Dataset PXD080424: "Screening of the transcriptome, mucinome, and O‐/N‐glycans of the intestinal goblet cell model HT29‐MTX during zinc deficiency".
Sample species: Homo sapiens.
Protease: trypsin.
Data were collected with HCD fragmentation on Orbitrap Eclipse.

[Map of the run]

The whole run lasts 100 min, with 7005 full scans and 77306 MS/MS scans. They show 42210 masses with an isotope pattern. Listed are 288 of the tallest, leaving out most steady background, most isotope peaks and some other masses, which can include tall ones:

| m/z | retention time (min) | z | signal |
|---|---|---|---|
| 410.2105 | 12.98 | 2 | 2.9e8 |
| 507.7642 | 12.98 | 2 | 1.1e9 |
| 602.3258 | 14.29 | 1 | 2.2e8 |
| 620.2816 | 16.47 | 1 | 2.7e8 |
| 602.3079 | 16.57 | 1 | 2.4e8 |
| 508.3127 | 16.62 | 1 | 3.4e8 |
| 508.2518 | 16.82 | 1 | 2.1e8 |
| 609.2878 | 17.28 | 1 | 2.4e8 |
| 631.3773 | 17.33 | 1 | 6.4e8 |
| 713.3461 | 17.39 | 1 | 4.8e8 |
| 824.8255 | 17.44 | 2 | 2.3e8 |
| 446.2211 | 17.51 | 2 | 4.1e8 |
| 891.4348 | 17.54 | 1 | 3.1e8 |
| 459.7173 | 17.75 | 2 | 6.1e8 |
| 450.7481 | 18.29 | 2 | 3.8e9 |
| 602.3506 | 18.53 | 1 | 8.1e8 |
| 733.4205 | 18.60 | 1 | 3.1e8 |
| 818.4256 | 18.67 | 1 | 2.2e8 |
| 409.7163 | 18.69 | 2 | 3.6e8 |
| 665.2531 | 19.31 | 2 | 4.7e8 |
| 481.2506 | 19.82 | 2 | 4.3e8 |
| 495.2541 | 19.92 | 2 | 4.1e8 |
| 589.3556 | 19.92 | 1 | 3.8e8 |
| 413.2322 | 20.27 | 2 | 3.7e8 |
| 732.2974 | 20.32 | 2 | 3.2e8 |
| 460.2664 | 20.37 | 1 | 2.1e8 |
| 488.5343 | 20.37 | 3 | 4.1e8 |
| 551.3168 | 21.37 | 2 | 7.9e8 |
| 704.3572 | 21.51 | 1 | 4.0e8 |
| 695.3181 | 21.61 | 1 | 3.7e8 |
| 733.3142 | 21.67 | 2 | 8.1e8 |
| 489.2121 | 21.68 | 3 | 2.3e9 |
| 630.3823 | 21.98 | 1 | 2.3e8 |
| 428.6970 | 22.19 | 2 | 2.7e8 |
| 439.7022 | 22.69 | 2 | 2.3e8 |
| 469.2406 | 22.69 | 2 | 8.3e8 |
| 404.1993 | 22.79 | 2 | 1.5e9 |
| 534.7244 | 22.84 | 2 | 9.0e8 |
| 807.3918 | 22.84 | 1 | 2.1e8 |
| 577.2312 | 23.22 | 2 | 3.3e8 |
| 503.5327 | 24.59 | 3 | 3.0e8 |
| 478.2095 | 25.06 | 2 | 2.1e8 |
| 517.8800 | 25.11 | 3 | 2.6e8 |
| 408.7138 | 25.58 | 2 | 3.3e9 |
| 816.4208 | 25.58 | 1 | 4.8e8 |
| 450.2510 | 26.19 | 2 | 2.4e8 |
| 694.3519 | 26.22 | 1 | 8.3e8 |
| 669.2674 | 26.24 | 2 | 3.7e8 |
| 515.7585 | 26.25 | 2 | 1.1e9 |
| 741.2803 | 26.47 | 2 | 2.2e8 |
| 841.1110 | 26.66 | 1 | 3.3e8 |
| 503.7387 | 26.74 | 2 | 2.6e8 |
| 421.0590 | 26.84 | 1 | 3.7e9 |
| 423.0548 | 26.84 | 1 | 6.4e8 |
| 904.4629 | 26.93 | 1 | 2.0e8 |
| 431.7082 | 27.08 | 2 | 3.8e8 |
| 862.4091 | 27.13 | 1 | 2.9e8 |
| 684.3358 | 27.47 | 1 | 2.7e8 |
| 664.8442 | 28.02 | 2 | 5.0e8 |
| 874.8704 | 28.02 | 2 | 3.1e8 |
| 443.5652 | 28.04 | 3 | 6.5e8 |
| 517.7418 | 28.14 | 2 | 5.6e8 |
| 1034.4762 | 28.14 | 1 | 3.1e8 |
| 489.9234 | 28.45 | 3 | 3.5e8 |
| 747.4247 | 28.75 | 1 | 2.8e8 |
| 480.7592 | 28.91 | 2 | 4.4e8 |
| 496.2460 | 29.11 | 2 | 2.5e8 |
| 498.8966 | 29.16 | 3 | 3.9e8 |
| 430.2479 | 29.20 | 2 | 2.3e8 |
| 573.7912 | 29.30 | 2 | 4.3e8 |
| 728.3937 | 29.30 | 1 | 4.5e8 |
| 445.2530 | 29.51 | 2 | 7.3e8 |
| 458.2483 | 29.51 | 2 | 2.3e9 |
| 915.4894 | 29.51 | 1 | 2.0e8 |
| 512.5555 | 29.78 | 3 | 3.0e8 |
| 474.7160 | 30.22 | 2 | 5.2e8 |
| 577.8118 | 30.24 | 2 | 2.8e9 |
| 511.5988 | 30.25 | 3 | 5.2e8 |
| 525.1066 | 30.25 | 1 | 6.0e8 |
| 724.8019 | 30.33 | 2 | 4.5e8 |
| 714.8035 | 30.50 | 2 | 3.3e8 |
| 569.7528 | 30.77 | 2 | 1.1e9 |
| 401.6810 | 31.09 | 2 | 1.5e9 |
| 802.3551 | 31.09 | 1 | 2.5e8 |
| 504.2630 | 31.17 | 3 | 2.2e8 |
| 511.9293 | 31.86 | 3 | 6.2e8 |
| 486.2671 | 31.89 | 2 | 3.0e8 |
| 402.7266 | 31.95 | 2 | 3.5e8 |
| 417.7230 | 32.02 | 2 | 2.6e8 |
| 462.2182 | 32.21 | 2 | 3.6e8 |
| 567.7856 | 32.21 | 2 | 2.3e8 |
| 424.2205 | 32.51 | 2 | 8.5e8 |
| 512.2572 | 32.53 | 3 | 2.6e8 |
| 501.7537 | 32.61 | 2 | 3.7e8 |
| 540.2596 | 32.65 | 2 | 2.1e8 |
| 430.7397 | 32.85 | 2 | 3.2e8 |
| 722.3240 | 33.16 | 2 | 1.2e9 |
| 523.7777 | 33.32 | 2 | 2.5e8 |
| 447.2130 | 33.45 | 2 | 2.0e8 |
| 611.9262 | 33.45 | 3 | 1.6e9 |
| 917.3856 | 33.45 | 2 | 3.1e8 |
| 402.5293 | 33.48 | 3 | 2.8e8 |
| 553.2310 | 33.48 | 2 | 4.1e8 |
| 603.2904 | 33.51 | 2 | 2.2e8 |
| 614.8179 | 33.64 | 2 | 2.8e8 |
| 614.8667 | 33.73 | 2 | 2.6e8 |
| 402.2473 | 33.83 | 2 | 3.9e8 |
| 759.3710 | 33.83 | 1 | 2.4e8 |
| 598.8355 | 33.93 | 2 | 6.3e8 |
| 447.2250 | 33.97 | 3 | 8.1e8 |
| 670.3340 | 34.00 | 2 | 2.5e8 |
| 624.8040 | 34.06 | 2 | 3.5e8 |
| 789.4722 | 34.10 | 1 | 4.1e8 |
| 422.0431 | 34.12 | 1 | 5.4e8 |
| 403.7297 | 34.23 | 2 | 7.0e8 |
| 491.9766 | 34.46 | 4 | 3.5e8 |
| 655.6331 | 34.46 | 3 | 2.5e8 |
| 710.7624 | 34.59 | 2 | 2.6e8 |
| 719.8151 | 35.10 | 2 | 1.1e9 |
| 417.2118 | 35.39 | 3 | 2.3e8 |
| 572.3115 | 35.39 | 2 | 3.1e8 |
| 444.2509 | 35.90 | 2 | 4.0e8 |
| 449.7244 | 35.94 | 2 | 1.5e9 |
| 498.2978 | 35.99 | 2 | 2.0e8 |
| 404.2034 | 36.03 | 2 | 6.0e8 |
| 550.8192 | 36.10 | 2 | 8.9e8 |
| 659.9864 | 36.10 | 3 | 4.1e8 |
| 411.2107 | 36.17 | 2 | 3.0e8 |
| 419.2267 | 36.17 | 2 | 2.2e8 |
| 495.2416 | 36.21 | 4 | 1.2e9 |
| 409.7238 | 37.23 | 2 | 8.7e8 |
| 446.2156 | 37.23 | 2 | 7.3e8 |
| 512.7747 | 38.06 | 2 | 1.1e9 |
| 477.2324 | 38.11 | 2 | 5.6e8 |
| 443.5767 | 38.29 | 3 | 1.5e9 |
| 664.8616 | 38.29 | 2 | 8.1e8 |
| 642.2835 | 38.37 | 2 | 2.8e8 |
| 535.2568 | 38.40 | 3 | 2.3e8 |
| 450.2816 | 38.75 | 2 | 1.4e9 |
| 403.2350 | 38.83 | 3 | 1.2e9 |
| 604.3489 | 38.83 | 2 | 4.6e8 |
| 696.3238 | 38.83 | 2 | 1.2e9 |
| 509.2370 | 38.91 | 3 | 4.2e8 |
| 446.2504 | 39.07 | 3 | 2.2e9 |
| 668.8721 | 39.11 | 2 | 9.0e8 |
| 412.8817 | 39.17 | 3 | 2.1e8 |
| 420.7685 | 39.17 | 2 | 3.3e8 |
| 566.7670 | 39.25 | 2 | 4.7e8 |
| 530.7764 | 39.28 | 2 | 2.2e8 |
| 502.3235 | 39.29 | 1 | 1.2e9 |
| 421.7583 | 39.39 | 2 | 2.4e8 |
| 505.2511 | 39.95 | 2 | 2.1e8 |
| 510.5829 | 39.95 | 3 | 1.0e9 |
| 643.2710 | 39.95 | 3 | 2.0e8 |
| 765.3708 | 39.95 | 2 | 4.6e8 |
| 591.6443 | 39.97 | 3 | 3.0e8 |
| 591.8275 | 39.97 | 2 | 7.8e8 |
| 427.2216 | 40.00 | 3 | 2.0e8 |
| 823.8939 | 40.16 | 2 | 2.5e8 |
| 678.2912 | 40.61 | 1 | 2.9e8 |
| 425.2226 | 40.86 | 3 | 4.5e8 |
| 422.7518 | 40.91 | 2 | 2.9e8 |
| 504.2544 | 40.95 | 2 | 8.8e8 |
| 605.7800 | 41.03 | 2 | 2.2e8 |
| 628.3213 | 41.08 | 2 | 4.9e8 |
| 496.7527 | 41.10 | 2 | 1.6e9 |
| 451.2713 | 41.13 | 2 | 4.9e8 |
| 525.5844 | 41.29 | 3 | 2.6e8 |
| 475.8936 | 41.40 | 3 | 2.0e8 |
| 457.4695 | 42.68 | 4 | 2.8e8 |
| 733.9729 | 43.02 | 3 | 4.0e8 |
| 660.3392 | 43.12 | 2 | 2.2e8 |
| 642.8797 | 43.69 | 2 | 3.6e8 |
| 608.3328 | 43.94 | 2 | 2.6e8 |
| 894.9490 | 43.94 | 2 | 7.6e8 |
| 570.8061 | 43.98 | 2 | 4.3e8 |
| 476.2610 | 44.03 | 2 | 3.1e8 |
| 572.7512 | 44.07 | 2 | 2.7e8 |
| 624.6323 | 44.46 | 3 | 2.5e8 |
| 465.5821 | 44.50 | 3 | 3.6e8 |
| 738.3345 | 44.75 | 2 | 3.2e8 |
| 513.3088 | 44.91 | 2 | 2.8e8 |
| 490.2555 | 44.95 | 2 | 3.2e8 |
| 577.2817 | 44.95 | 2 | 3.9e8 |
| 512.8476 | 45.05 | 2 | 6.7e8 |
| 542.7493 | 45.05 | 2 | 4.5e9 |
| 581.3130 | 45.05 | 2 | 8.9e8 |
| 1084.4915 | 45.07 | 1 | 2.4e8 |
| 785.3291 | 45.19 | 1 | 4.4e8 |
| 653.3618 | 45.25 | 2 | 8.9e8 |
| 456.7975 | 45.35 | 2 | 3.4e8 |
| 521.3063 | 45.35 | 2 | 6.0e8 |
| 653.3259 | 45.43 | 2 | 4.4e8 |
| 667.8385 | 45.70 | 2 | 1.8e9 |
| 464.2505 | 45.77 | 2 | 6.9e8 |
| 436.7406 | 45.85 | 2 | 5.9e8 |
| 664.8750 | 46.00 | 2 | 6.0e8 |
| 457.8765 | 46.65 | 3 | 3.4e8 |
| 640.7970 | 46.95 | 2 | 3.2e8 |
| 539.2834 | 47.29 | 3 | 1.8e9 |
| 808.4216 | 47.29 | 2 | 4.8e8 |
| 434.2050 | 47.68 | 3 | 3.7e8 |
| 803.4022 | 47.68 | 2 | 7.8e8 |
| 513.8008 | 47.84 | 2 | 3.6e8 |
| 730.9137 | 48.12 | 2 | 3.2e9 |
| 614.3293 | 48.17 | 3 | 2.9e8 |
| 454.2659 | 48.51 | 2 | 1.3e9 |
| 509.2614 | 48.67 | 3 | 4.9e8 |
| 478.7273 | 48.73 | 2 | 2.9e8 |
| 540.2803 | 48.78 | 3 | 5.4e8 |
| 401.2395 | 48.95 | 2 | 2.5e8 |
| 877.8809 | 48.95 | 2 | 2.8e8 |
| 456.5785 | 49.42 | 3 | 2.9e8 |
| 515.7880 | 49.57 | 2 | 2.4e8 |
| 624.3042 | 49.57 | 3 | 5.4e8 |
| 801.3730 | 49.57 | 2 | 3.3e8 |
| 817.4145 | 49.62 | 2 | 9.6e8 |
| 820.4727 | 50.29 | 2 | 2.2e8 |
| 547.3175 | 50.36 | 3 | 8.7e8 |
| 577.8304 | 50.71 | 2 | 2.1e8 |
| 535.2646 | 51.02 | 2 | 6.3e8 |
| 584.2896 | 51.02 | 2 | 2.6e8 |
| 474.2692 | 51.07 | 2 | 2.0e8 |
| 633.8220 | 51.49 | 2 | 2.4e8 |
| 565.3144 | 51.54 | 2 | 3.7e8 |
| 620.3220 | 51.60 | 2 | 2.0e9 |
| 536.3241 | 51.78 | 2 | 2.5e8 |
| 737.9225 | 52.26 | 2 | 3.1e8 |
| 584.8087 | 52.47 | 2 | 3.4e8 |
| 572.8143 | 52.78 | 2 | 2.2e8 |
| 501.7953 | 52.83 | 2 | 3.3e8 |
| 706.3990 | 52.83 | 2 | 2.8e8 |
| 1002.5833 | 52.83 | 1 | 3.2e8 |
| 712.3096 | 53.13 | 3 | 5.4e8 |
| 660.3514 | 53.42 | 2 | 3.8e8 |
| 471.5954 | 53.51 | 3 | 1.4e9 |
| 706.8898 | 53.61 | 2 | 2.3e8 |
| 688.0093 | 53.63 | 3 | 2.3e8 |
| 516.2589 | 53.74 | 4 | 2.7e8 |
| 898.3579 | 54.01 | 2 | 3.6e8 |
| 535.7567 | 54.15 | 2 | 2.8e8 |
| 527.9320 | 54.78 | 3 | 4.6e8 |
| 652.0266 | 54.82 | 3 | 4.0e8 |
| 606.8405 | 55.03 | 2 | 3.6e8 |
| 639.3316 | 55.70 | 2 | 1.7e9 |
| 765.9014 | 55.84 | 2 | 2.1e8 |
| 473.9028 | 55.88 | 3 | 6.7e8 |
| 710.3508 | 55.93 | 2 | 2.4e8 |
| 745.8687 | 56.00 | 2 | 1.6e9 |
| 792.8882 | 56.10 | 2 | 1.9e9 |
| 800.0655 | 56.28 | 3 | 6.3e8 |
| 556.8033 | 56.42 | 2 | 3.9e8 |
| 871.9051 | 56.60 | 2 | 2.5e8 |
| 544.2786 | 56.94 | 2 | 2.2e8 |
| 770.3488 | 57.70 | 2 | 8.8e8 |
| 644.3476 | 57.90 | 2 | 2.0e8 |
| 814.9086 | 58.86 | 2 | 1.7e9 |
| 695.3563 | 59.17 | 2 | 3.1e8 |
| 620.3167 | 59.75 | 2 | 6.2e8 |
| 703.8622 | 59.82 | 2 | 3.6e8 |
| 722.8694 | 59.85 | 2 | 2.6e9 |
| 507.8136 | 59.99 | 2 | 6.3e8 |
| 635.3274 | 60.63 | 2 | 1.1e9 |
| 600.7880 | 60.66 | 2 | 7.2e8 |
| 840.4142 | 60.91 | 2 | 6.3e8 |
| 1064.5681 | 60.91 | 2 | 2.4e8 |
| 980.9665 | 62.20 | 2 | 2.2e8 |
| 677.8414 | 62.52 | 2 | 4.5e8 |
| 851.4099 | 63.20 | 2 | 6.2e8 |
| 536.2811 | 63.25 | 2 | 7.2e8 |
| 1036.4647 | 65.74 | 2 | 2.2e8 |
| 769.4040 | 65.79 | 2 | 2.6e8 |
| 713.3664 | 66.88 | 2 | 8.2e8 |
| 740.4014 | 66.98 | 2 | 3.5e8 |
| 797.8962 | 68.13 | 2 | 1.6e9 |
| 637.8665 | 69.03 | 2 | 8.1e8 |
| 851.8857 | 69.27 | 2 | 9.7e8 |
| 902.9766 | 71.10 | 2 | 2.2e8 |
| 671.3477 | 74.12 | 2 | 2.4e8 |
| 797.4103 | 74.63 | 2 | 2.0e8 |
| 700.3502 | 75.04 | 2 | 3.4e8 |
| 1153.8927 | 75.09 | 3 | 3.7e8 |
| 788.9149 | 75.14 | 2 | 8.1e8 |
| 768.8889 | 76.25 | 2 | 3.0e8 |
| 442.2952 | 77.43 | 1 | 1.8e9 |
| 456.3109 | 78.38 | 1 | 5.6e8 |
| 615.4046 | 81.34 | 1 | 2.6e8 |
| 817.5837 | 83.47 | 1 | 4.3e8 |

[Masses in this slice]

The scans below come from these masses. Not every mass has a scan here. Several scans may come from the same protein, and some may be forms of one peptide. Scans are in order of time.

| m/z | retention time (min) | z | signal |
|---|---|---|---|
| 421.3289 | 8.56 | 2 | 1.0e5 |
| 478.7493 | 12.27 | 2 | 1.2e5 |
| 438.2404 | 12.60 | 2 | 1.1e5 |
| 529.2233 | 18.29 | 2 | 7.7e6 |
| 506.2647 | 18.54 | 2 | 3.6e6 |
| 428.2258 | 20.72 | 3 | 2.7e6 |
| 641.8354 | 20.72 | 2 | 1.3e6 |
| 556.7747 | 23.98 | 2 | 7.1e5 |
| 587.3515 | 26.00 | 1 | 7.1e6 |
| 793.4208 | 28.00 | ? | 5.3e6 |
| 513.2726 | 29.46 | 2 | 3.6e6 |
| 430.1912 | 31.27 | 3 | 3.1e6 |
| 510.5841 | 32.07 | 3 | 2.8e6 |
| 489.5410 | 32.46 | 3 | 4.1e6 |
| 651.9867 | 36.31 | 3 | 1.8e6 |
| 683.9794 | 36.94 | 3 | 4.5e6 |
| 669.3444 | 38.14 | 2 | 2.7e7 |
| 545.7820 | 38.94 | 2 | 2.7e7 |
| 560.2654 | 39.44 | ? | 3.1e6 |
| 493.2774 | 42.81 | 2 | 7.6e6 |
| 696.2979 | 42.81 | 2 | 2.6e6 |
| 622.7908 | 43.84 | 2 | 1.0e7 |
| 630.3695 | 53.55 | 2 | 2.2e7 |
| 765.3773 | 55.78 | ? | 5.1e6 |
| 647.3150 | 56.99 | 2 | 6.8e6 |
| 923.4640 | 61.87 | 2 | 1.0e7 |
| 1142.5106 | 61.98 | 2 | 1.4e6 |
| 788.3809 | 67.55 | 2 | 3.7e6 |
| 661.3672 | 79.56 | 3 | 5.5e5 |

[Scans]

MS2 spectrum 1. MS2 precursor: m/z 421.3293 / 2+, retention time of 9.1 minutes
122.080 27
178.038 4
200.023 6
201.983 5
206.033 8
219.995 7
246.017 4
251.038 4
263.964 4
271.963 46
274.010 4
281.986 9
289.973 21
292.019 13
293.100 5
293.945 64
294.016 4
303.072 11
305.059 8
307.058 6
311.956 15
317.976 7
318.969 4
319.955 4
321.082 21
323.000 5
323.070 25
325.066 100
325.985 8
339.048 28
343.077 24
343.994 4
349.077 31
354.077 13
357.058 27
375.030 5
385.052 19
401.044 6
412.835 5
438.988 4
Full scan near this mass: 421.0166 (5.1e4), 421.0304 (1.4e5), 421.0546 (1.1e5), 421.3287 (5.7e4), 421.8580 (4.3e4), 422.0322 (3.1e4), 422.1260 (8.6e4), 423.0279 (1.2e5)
Peak assignments: none made
Proposed peptide: unassigned

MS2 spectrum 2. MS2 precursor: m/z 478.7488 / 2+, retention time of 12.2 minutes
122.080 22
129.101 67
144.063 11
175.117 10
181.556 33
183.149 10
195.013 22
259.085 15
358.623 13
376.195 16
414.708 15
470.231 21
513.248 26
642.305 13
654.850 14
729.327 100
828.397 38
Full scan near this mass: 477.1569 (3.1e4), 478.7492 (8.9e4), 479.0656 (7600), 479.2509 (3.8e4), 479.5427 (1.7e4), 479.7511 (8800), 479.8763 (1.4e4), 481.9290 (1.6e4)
Peak assignments: 175.117 y1; 376.195 y4; 513.248 y5; 642.305 y6; 729.327 y7; 828.397 y8; 414.708 y8^2; 470.231 precursor-NH3^2
Proposed peptide: KVSEHSGGR (0.99)
From: Thioredoxin domain-containing protein 5 (TXNDC5, Q8NBS9)

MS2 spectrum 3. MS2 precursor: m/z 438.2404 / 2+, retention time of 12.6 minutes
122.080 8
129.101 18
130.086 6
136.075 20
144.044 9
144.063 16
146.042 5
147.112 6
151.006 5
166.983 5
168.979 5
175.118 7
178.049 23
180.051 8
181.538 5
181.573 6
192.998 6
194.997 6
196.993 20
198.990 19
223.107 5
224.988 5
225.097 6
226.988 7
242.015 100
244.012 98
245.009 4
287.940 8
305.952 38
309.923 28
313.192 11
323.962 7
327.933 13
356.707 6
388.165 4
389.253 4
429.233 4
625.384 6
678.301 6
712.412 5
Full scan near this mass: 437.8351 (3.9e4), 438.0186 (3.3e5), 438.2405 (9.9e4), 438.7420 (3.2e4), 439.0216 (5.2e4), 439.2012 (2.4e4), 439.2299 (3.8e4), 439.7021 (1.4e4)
Peak assignments: 147.112 y1; 389.253 y3; 625.384 y5; 313.192 y5^2; 712.412 y6; 356.707 y6^2; 388.165 b3; 129.101 y1-H2O; 130.086 y1-NH3; 223.107 a2; 429.233 precursor-H2O^2; 136.075 Y immonium
Proposed peptide: YSHVNKK (0.90)
From: Structural maintenance of chromosomes protein 3 (SMC3, Q9UQE7)

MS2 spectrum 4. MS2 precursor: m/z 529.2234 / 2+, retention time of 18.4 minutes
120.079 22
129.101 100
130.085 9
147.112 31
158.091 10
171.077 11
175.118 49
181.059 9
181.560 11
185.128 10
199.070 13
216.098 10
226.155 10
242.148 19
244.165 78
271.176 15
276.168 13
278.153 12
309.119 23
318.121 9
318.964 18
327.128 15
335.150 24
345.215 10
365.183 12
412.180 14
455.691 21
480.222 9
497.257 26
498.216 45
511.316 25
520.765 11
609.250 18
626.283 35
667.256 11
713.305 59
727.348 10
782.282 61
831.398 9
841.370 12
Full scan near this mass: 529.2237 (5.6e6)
Peak assignments: 175.118 y1; 335.150 y2; 498.216 y3; 626.283 y4; 713.305 y5; 841.370 y6; 158.091 y1-NH3; 318.121 y2-NH3; 609.250 y4-NH3; 412.180 y6-H2O^2; 455.691 y7-H2O^2; 199.070 b2-H2O; 327.128 b3-H2O
Proposed peptide: ESQSQYC(cam)R (0.99)
From: Beta-1,3-galactosyl-O-glycosyl-glycoprotein beta-1,6-N-acetylglucosaminyltransferase 3 (GCNT3, O95395)

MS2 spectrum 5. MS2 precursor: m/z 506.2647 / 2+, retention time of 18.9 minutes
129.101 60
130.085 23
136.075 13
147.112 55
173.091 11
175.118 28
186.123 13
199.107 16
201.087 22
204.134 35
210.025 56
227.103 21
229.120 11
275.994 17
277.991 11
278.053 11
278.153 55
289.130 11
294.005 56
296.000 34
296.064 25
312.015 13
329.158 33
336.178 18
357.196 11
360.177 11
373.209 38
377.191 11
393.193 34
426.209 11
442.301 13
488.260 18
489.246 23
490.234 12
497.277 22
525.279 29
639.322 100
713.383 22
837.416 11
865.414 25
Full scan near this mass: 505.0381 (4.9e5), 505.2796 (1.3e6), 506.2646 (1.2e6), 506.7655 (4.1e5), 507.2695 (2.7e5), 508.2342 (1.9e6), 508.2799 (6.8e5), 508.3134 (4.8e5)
Peak assignments: 147.112 y1; 373.209 y3; 329.158 b3; 426.209 b4; 525.279 b5; 639.322 b6; 865.414 b8; 129.101 y1-H2O; 130.085 y1-NH3; 360.177 b7-NH3^2
Proposed peptide: GRDPVNPEK (0.99)
From: Multifunctional procollagen lysine hydroxylase and glycosyltransferase LH3 (PLOD3, O60568)

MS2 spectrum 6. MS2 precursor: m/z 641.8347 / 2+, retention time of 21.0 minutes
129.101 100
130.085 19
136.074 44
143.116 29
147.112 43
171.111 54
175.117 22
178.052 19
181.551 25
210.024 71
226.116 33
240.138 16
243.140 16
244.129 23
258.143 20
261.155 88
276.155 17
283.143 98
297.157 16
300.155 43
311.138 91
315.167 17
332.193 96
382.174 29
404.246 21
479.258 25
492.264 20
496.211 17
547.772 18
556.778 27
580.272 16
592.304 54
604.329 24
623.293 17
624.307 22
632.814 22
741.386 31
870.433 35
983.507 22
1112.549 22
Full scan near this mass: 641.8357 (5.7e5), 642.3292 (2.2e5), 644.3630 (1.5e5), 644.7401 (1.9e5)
Peak assignments: 147.112 y1; 276.155 y2; 404.246 y3; 604.329 y5; 741.386 y6; 870.433 y7; 983.507 y8; 492.264 y8^2; 1112.549 y9; 556.778 y9^2; 592.304 y10^2; 171.111 b2; 300.155 b3; 129.101 y1-H2O; 130.085 y1-NH3; 258.143 y2-H2O; 547.772 y9-H2O^2; 143.116 a2
Proposed peptide: VAEIEHAEKEK (0.99)
From: T-complex protein 1 subunit beta (CCT2, P78371)

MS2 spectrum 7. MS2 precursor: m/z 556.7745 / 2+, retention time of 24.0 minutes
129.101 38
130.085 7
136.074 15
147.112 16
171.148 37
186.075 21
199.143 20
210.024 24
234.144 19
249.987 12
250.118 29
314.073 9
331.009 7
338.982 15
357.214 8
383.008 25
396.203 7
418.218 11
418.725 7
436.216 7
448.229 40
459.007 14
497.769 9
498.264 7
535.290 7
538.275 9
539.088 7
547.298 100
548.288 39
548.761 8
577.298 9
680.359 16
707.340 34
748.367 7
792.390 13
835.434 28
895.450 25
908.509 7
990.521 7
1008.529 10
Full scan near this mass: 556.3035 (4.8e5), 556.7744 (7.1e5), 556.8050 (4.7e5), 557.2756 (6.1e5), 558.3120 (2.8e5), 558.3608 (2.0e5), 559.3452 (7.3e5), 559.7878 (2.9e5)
Peak assignments: 147.112 y1; 234.144 y2; 436.216 y4; 535.290 y5; 707.340 y7; 835.434 y8; 418.218 y8^2; 748.367 b7; 129.101 y1-H2O; 130.085 y1-NH3; 250.118 a2; 136.074 Y immonium
Proposed peptide: NYKGDVAMSK (0.99)
From: AP-1 complex subunit mu-2 (AP1M2, Q9Y6Q5)

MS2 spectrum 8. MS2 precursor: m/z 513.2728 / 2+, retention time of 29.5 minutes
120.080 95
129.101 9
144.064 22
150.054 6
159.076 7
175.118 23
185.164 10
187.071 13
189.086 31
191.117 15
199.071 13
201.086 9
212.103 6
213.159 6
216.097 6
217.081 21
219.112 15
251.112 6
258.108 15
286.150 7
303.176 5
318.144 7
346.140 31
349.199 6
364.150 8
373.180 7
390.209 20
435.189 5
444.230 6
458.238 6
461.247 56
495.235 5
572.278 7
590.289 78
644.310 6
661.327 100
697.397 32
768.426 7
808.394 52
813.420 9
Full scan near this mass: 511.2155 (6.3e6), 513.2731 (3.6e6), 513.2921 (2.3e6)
Peak assignments: 175.118 y1; 697.397 y6; 349.199 y6^2; 768.426 y7; 187.071 b2; 258.108 b3; 159.076 a2
Proposed peptide: DAAAPSQPLR (0.90)
From: Cadherin-related family member 5 (CDHR5, Q9HBB8)

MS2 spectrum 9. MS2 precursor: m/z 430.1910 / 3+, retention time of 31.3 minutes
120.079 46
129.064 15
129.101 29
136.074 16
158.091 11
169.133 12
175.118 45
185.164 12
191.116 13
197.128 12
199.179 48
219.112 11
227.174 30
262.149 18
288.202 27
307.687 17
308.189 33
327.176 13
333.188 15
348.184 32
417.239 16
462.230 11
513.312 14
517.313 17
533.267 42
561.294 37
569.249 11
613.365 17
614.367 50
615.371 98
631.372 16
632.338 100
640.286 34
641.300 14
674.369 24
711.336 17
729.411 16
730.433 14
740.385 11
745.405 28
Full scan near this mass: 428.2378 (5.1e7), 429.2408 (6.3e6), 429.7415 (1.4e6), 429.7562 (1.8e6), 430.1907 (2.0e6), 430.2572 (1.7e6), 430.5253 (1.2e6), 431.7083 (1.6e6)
Peak assignments: 175.118 y1; 262.149 y2; 561.294 y5; 158.091 y1-NH3
Proposed peptide: C(cam)DSDHLGLESR (0.90)
From: Beta-1,3-galactosyl-O-glycosyl-glycoprotein beta-1,6-N-acetylglucosaminyltransferase 3 (GCNT3, O95395)

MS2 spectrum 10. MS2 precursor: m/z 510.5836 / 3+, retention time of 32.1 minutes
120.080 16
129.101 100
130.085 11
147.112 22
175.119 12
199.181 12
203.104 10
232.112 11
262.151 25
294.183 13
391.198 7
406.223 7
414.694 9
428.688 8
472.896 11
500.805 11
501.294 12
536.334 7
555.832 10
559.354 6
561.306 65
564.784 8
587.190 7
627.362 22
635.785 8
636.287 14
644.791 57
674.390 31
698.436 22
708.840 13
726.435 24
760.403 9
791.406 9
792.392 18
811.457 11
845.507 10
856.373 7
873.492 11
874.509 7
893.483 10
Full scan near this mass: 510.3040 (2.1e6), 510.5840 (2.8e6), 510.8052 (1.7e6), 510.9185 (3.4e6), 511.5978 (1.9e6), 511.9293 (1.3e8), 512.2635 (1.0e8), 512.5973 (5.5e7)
Relative to scan 9, the neutral mass is about 241.18 Da heavier. Shared peaks include that scan's y1, y2 and y5.
Peak assignments: 175.119 y1; 262.151 y2; 391.198 y3; 561.306 y5; 674.390 y6; 811.457 y7; 406.223 y7^2; 644.791 y11^2; 708.840 y12^2; 472.896 y12^3; 856.373 b7; 428.688 b7^2; 635.785 y11-H2O^2
Proposed peptide: LKC(cam)DSDHLGLESR (0.99)
From: Beta-1,3-galactosyl-O-glycosyl-glycoprotein beta-1,6-N-acetylglucosaminyltransferase 3 (GCNT3, O95395)

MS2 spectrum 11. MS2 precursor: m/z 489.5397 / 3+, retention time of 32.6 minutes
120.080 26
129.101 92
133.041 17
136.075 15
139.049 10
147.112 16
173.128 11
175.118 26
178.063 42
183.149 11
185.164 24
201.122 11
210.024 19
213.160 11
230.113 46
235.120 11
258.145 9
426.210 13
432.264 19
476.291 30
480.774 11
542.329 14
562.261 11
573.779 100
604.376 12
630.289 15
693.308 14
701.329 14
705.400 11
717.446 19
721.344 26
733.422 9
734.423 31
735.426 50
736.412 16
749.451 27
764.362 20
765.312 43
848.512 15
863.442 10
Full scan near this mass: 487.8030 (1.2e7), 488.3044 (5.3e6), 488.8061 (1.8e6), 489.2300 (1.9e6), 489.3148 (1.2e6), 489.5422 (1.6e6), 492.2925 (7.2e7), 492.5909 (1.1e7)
Peak assignments: 175.118 y1; 721.344 y6; 573.779 y10^2; 133.041 a1; 426.210 internal PGRD; 120.080 F immonium
Proposed peptide: C(cam)C(cam)PGRDPAC(cam)FAR (0.90)
From: Somatomedin-B and thrombospondin type-1 domain-containing protein (SBSPON, Q8IVN8)

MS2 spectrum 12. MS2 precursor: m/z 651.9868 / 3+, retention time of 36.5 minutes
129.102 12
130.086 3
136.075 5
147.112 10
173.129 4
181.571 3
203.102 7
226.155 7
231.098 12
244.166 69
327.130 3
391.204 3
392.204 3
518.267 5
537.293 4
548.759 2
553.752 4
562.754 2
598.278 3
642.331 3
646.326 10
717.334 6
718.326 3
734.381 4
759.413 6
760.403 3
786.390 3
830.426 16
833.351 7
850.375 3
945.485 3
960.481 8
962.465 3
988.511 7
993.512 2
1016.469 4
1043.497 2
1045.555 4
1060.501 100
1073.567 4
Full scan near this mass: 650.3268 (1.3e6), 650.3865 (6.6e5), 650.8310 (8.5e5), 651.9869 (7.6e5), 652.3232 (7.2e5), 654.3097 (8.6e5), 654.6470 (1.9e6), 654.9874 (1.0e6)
Peak assignments: 518.267 y4; 646.326 y5; 759.413 y6; 993.512 y8; 718.326 b6; 833.351 b7; 562.754 b9^2; 598.278 b10^2; 553.752 b9-H2O^2; 173.129 a2; 136.075 Y immonium
Proposed peptide: ISREECDKYALQSQQR (0.90)
From: 3-ketoacyl-CoA thiolase, mitochondrial (ACAA2, P42765)

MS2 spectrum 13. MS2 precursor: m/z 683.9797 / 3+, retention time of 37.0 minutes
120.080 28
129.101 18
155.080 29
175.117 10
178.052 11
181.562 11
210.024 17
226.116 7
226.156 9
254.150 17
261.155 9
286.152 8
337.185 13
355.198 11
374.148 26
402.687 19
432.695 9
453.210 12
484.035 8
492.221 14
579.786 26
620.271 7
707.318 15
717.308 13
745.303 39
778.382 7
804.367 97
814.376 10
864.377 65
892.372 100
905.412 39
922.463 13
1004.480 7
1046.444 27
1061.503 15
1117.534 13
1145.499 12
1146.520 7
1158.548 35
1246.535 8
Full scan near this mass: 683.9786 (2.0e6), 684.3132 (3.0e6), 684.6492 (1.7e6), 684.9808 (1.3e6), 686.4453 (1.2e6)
Peak assignments: 261.155 y2; 492.221 y4; 707.318 y6; 804.367 y7; 402.687 y7^2; 905.412 y8; 453.210 y8^2; 1004.480 y9; 1061.503 y10; 1158.548 y11; 579.786 y11^2; 286.152 b2; 745.303 b6; 892.372 b7; 1046.444 b9; 1145.499 b10; 129.101 y1-H2O; 717.308 a6; 864.377 a7; 155.080 internal PG; 254.150 internal PGV; 355.198 internal PGVT; 120.080 F immonium
Proposed peptide: ERQNC(cam)GFPGVTPSQC(cam)ANK (0.99)
From: Trefoil factor 1 (TFF1, P04155)

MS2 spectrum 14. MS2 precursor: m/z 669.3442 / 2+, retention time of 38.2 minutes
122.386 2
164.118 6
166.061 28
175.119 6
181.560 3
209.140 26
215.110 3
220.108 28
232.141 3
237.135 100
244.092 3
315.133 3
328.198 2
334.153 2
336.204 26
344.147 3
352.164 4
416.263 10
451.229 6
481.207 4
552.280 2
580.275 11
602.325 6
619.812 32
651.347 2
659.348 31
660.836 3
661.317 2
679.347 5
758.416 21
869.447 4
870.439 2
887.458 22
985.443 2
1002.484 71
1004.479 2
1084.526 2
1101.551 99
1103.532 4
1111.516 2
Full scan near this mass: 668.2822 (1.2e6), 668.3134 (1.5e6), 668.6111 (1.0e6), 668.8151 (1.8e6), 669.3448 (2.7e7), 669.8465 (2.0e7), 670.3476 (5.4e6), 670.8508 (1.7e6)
Peak assignments: 175.119 y1; 1101.551 y10; 237.135 b2; 1084.526 y10-NH3; 209.140 a2; 660.836 precursor-NH3^2
Proposed peptide: HVGELGAEQLER (0.60)
From: Kelch-like protein 21 (KLHL21, Q9UJP4), if the peptide is right

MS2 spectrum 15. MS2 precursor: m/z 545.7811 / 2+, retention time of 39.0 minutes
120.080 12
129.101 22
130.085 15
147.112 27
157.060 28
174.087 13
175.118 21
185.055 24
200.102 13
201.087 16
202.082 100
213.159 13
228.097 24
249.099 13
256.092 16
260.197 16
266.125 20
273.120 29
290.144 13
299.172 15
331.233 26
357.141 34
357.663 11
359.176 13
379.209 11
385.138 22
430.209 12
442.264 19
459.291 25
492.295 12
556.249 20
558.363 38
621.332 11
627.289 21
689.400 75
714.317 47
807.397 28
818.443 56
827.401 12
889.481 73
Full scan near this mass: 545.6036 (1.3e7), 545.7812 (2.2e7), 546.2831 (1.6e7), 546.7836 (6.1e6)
Peak assignments: 147.112 y1; 260.197 y2; 331.233 y3; 459.291 y4; 558.363 y5; 689.400 y6; 818.443 y7; 889.481 y8; 202.082 b2; 273.120 b3; 129.101 y1-H2O; 130.085 y1-NH3; 442.264 y4-NH3; 185.055 b2-NH3; 256.092 b3-NH3; 385.138 b4-NH3; 174.087 a2; 200.102 internal QA; 201.087 internal AE; 299.172 internal VQA; 359.176 internal MVQ; 430.209 internal MVQA
Proposed peptide: SNAEMVQALK (0.99)
From: Beta-1,3-galactosyl-O-glycosyl-glycoprotein beta-1,6-N-acetylglucosaminyltransferase 3 (GCNT3, O95395)
Another precursor seems to contribute: HQLLEADISAHEDR, 3+, precursor 545.27. Ions: 175.118 y1; 266.125 b2; 290.144 y2; 379.209 b3; 492.295 b4; 556.249 y4; 621.332 b5; 714.317 y6; 807.397 b7; 827.401 y7

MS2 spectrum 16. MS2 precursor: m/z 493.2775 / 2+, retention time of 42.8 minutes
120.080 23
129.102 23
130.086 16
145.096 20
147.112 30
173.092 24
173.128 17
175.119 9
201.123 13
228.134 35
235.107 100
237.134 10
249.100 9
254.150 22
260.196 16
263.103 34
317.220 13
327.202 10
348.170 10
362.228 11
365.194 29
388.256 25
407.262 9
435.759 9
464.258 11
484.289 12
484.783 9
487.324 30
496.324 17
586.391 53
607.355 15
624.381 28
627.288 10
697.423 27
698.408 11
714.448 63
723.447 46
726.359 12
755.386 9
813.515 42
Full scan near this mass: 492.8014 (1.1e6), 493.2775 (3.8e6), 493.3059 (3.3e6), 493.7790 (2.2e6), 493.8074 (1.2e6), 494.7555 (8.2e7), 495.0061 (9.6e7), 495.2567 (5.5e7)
Peak assignments: 147.112 y1; 260.196 y2; 496.324 y4; 624.381 y5; 723.447 y6; 362.228 y6^2; 435.759 y7^2; 263.103 b2; 627.288 b5; 726.359 b6; 129.102 y1-H2O; 130.086 y1-NH3; 607.355 y5-NH3; 235.107 a2; 228.134 internal VQ; 237.134 internal HV; 365.194 internal VQH; 464.258 internal VQHV; 120.080 F immonium
Proposed peptide: DFVQHVLK (0.99)
From: Beta-1,3-galactosyl-O-glycosyl-glycoprotein beta-1,6-N-acetylglucosaminyltransferase 3 (GCNT3, O95395)

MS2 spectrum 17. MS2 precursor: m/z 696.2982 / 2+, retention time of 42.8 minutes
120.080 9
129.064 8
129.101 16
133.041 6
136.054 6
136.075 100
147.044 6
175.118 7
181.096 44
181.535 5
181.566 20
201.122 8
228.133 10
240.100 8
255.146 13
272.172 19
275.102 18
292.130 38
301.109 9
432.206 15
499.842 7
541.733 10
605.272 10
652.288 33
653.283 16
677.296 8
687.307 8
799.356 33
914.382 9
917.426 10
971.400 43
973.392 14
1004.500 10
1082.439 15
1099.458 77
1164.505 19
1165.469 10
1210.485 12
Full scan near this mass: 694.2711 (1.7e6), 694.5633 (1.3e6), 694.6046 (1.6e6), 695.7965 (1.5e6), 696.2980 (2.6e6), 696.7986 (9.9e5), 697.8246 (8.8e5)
Peak assignments: none made
Proposed peptide: unidentified
A peptide near this m/z would explain some peaks: YQQGDFGYC(cam)PR, 2+, precursor 695.80. Ions: 175.118 y1; 272.172 y2; 292.130 b2; 652.288 y5; 799.356 y6; 914.382 y7; 971.400 y8; 1099.458 y9

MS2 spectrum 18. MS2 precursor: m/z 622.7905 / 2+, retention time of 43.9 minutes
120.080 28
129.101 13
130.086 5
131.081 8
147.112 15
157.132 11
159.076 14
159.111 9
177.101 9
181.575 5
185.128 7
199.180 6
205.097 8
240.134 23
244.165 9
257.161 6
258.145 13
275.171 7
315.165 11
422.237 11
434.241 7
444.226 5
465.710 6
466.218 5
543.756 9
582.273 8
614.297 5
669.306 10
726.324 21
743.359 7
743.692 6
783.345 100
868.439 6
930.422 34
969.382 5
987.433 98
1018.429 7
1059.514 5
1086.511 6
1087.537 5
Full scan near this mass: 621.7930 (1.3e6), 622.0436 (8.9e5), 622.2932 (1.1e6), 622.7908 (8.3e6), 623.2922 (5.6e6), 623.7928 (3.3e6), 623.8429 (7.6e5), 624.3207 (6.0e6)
Peak assignments: 147.112 y1; 275.171 y2; 422.237 y3; 582.273 y4; 669.306 y5; 726.324 y6; 783.345 y7; 930.422 y8; 465.710 y8^2; 987.433 y9; 1086.511 y10; 543.756 y10^2; 159.076 b2; 258.145 b3; 315.165 b4; 129.101 y1-H2O; 130.086 y1-NH3; 257.161 y2-H2O; 240.134 b3-H2O; 444.226 b5-H2O; 131.081 a2; 177.101 internal GF-CO; 205.097 internal GF; 120.080 F immonium
Proposed peptide: ASVGFGGSC(cam)FQK (0.99)
From: UDP-glucose 6-dehydrogenase (UGDH, O60701)

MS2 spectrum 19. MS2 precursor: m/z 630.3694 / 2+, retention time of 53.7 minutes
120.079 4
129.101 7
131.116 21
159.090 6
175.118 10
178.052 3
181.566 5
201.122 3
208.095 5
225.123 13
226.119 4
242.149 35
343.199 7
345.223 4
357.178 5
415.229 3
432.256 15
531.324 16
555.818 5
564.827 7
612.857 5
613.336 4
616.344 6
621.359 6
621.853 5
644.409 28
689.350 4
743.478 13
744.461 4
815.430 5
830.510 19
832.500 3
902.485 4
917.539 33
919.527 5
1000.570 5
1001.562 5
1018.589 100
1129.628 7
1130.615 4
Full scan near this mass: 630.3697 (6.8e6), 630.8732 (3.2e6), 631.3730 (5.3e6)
Peak assignments: 175.118 y1; 345.223 y3; 432.256 y4; 531.324 y5; 644.409 y6; 743.478 y7; 830.510 y8; 917.539 y9; 1018.589 y10; 242.149 b2; 343.199 b3; 415.229 y4-NH3; 1000.570 y10-H2O; 1001.562 y10-NH3; 1129.628 y11-NH3; 564.827 y11-H2O^2; 225.123 b2-NH3; 621.359 precursor-H2O^2; 621.853 precursor-NH3^2
Proposed peptide: LQTSSVLVSGLR (0.99)
From: Ubiquitin-like modifier-activating enzyme 1 (UBA1, P22314)

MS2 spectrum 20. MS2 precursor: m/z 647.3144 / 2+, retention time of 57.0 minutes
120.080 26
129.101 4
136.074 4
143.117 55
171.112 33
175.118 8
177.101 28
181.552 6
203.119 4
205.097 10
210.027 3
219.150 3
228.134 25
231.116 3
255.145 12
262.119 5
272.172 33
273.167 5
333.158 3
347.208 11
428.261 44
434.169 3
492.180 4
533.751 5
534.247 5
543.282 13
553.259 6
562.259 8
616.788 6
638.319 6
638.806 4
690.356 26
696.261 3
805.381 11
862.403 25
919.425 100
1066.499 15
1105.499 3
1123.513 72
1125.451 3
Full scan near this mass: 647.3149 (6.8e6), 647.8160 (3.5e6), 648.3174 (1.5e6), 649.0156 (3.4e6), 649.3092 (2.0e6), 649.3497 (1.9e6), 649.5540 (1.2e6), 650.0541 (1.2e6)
Peak assignments: 175.118 y1; 272.172 y2; 428.261 y4; 543.282 y5; 690.356 y6; 805.381 y7; 862.403 y8; 919.425 y9; 1066.499 y10; 533.751 y10^2; 1123.513 y11; 562.259 y11^2; 171.112 b2; 228.134 b3; 255.145 y2-NH3; 1105.499 y11-H2O; 553.259 y11-H2O^2; 143.117 a2; 638.806 precursor-NH3^2; 177.101 internal GF-CO; 205.097 internal GF; 262.119 internal GFG; 120.080 F immonium; 534.247 y10^2 isotope
Proposed peptide: AVGFGGDFDGVPR (0.99)
From: Dipeptidase 1 (DPEP1, P16444)

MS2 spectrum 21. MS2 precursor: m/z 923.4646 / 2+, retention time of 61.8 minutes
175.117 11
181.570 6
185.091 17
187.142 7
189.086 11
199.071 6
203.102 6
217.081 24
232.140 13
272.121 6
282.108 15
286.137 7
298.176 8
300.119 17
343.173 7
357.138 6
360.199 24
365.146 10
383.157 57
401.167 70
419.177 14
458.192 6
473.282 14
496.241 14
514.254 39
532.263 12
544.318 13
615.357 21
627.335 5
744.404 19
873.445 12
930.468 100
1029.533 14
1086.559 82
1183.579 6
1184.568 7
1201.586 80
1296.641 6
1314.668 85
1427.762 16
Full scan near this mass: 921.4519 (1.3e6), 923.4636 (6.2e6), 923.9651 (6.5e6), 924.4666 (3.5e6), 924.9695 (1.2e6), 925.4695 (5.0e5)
Peak assignments: 175.117 y1; 532.263 y4; 930.468 b8; 1201.586 b10; 1314.668 b11; 514.254 y4-H2O; 1183.579 b10-H2O; 1184.568 b10-NH3; 1296.641 b11-H2O
Proposed peptide: HAFNM(ox)LISDRLGYHR (0.75)
From: Polypeptide N-acetylgalactosaminyltransferase 11 (GALNT11, Q8NCW6), if the peptide is right

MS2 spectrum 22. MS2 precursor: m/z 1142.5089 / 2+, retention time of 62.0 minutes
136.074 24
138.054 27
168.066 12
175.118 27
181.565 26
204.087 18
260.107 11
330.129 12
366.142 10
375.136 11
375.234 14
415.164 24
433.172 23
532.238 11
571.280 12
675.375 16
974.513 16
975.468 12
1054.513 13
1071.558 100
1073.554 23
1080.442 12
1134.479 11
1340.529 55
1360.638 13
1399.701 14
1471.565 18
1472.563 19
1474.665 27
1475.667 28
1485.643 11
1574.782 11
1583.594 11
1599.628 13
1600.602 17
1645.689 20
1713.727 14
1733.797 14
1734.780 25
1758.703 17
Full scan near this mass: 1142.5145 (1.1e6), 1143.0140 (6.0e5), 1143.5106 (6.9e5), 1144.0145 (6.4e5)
Peak assignments: 175.118 y1; 375.234 y3; 675.375 y6; 974.513 y9; 1071.558 y10; 1360.638 y12; 1475.667 y13; 1734.780 y15; 433.172 b4-H2O; 532.238 b5-H2O; 375.136 internal C(cam)VD; 136.074 Y immonium
Proposed peptide: EGYTVC(cam)VDC(cam)Q(deam)PPAMNSVSLR (0.90)
From: Somatomedin-B and thrombospondin type-1 domain-containing protein (SBSPON, Q8IVN8)

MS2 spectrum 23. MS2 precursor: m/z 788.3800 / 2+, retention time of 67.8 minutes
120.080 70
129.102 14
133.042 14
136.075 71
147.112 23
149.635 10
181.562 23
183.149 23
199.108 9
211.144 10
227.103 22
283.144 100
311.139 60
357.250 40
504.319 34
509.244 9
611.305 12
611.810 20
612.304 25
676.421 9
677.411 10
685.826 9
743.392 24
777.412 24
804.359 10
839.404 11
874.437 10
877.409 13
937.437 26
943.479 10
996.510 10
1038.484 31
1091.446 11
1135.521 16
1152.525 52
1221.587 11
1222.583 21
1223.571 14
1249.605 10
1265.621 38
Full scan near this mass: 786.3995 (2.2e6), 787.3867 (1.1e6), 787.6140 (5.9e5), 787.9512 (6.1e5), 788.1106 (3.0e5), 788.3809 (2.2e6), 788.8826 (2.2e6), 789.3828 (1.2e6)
Peak assignments: 147.112 y1; 357.250 y3; 504.319 y4; 777.412 y7; 937.437 y8; 1038.484 y9; 1152.525 y10; 1265.621 y11; 311.139 b2; 129.102 y1-H2O; 1135.521 y10-NH3; 283.144 a2; 183.149 internal PI-CO; 211.144 internal PI; 120.080 F immonium; 133.042 C(cam) immonium; 136.075 Y immonium
Proposed peptide: YFLNTC(cam)GTDFPIK (0.99)
From: Beta-1,3-galactosyl-O-glycosyl-glycoprotein beta-1,6-N-acetylglucosaminyltransferase 3 (GCNT3, O95395)

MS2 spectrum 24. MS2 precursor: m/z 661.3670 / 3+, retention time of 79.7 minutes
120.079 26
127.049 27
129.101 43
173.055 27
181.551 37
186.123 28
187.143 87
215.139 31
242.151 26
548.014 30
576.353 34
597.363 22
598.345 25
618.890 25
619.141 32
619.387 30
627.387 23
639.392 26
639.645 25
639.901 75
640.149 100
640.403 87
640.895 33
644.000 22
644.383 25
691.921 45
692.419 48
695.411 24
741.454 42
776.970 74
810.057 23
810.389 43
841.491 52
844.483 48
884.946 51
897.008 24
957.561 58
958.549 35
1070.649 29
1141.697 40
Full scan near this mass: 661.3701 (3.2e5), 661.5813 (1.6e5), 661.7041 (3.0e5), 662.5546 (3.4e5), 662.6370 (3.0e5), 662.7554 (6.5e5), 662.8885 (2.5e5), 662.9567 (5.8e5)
Peak assignments: 844.483 y7; 957.561 y8; 1070.649 y9; 1141.697 y10; 691.921 y12^2; 741.454 y13^2; 776.970 y14^2; 841.491 y15^2; 173.055 b2; 129.101 y1-H2O; 897.008 y16-NH3^2; 692.419 y12^2 isotope
Proposed peptide: GDQEAVLQAILNNLEVKK (0.99)
From: Beta-1,3-galactosyl-O-glycosyl-glycoprotein beta-1,6-N-acetylglucosaminyltransferase 3 (GCNT3, O95395)

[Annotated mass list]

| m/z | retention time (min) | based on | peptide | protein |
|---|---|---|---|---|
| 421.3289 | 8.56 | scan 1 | no label | - |
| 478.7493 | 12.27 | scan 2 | KVSEHSGGR | TXNDC5 |
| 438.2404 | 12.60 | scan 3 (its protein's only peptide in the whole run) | YSHVNKK | SMC3 (rests on one peptide) |
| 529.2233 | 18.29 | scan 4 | ESQSQYC(cam)R | GCNT3 |
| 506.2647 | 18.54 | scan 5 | GRDPVNPEK | PLOD3 |
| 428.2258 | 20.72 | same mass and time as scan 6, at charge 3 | VAEIEHAEKEK | CCT2 |
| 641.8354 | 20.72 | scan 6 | VAEIEHAEKEK | CCT2 |
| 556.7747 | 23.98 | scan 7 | NYKGDVAMSK | AP1M2 |
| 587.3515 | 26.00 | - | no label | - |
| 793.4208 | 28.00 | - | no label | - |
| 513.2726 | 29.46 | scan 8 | DAAAPSQPLR | CDHR5 |
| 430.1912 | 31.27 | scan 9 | C(cam)DSDHLGLESR | GCNT3 |
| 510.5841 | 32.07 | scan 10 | LKC(cam)DSDHLGLESR | GCNT3 |
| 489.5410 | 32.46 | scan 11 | C(cam)C(cam)PGRDPAC(cam)FAR | SBSPON |
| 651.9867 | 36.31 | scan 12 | ISREECDKYALQSQQR | ACAA2 |
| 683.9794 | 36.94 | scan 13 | ERQNC(cam)GFPGVTPSQC(cam)ANK | TFF1 |
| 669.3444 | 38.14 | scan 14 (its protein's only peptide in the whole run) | HVGELGAEQLER (uncertain) | KLHL21, if the peptide is right (rests on one peptide) |
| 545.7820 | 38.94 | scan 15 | SNAEMVQALK | GCNT3 |
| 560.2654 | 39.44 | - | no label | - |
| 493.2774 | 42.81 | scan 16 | DFVQHVLK | GCNT3 |
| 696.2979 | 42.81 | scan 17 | no label | - |
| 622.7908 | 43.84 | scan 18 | ASVGFGGSC(cam)FQK | UGDH |
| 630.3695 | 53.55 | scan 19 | LQTSSVLVSGLR | UBA1 |
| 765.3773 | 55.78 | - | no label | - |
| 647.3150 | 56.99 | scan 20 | AVGFGGDFDGVPR | DPEP1 |
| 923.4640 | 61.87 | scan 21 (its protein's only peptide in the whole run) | HAFNM(ox)LISDRLGYHR (uncertain) | GALNT11, if the peptide is right (rests on one peptide) |
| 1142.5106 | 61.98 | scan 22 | EGYTVC(cam)VDC(cam)Q(deam)PPAMNSVSLR | SBSPON |
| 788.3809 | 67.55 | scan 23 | YFLNTC(cam)GTDFPIK | GCNT3 |
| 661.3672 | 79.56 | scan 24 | GDQEAVLQAILNNLEVKK | GCNT3 |

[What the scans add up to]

- Scans 4, 9, 10, 15, 16, 23 and 24: 7 peptides of Beta-1,3-galactosyl-O-glycosyl-glycoprotein beta-1,6-N-acetylglucosaminyltransferase 3 (GCNT3, O95395). These scans cover residues 33-53, 76-93, 222-244 and 304-311 of its 438 residues.
- Scans 11 and 22: 2 peptides of Somatomedin-B and thrombospondin type-1 domain-containing protein (SBSPON, Q8IVN8). These scans cover residues 28-39 and 197-216 of its 264 residues.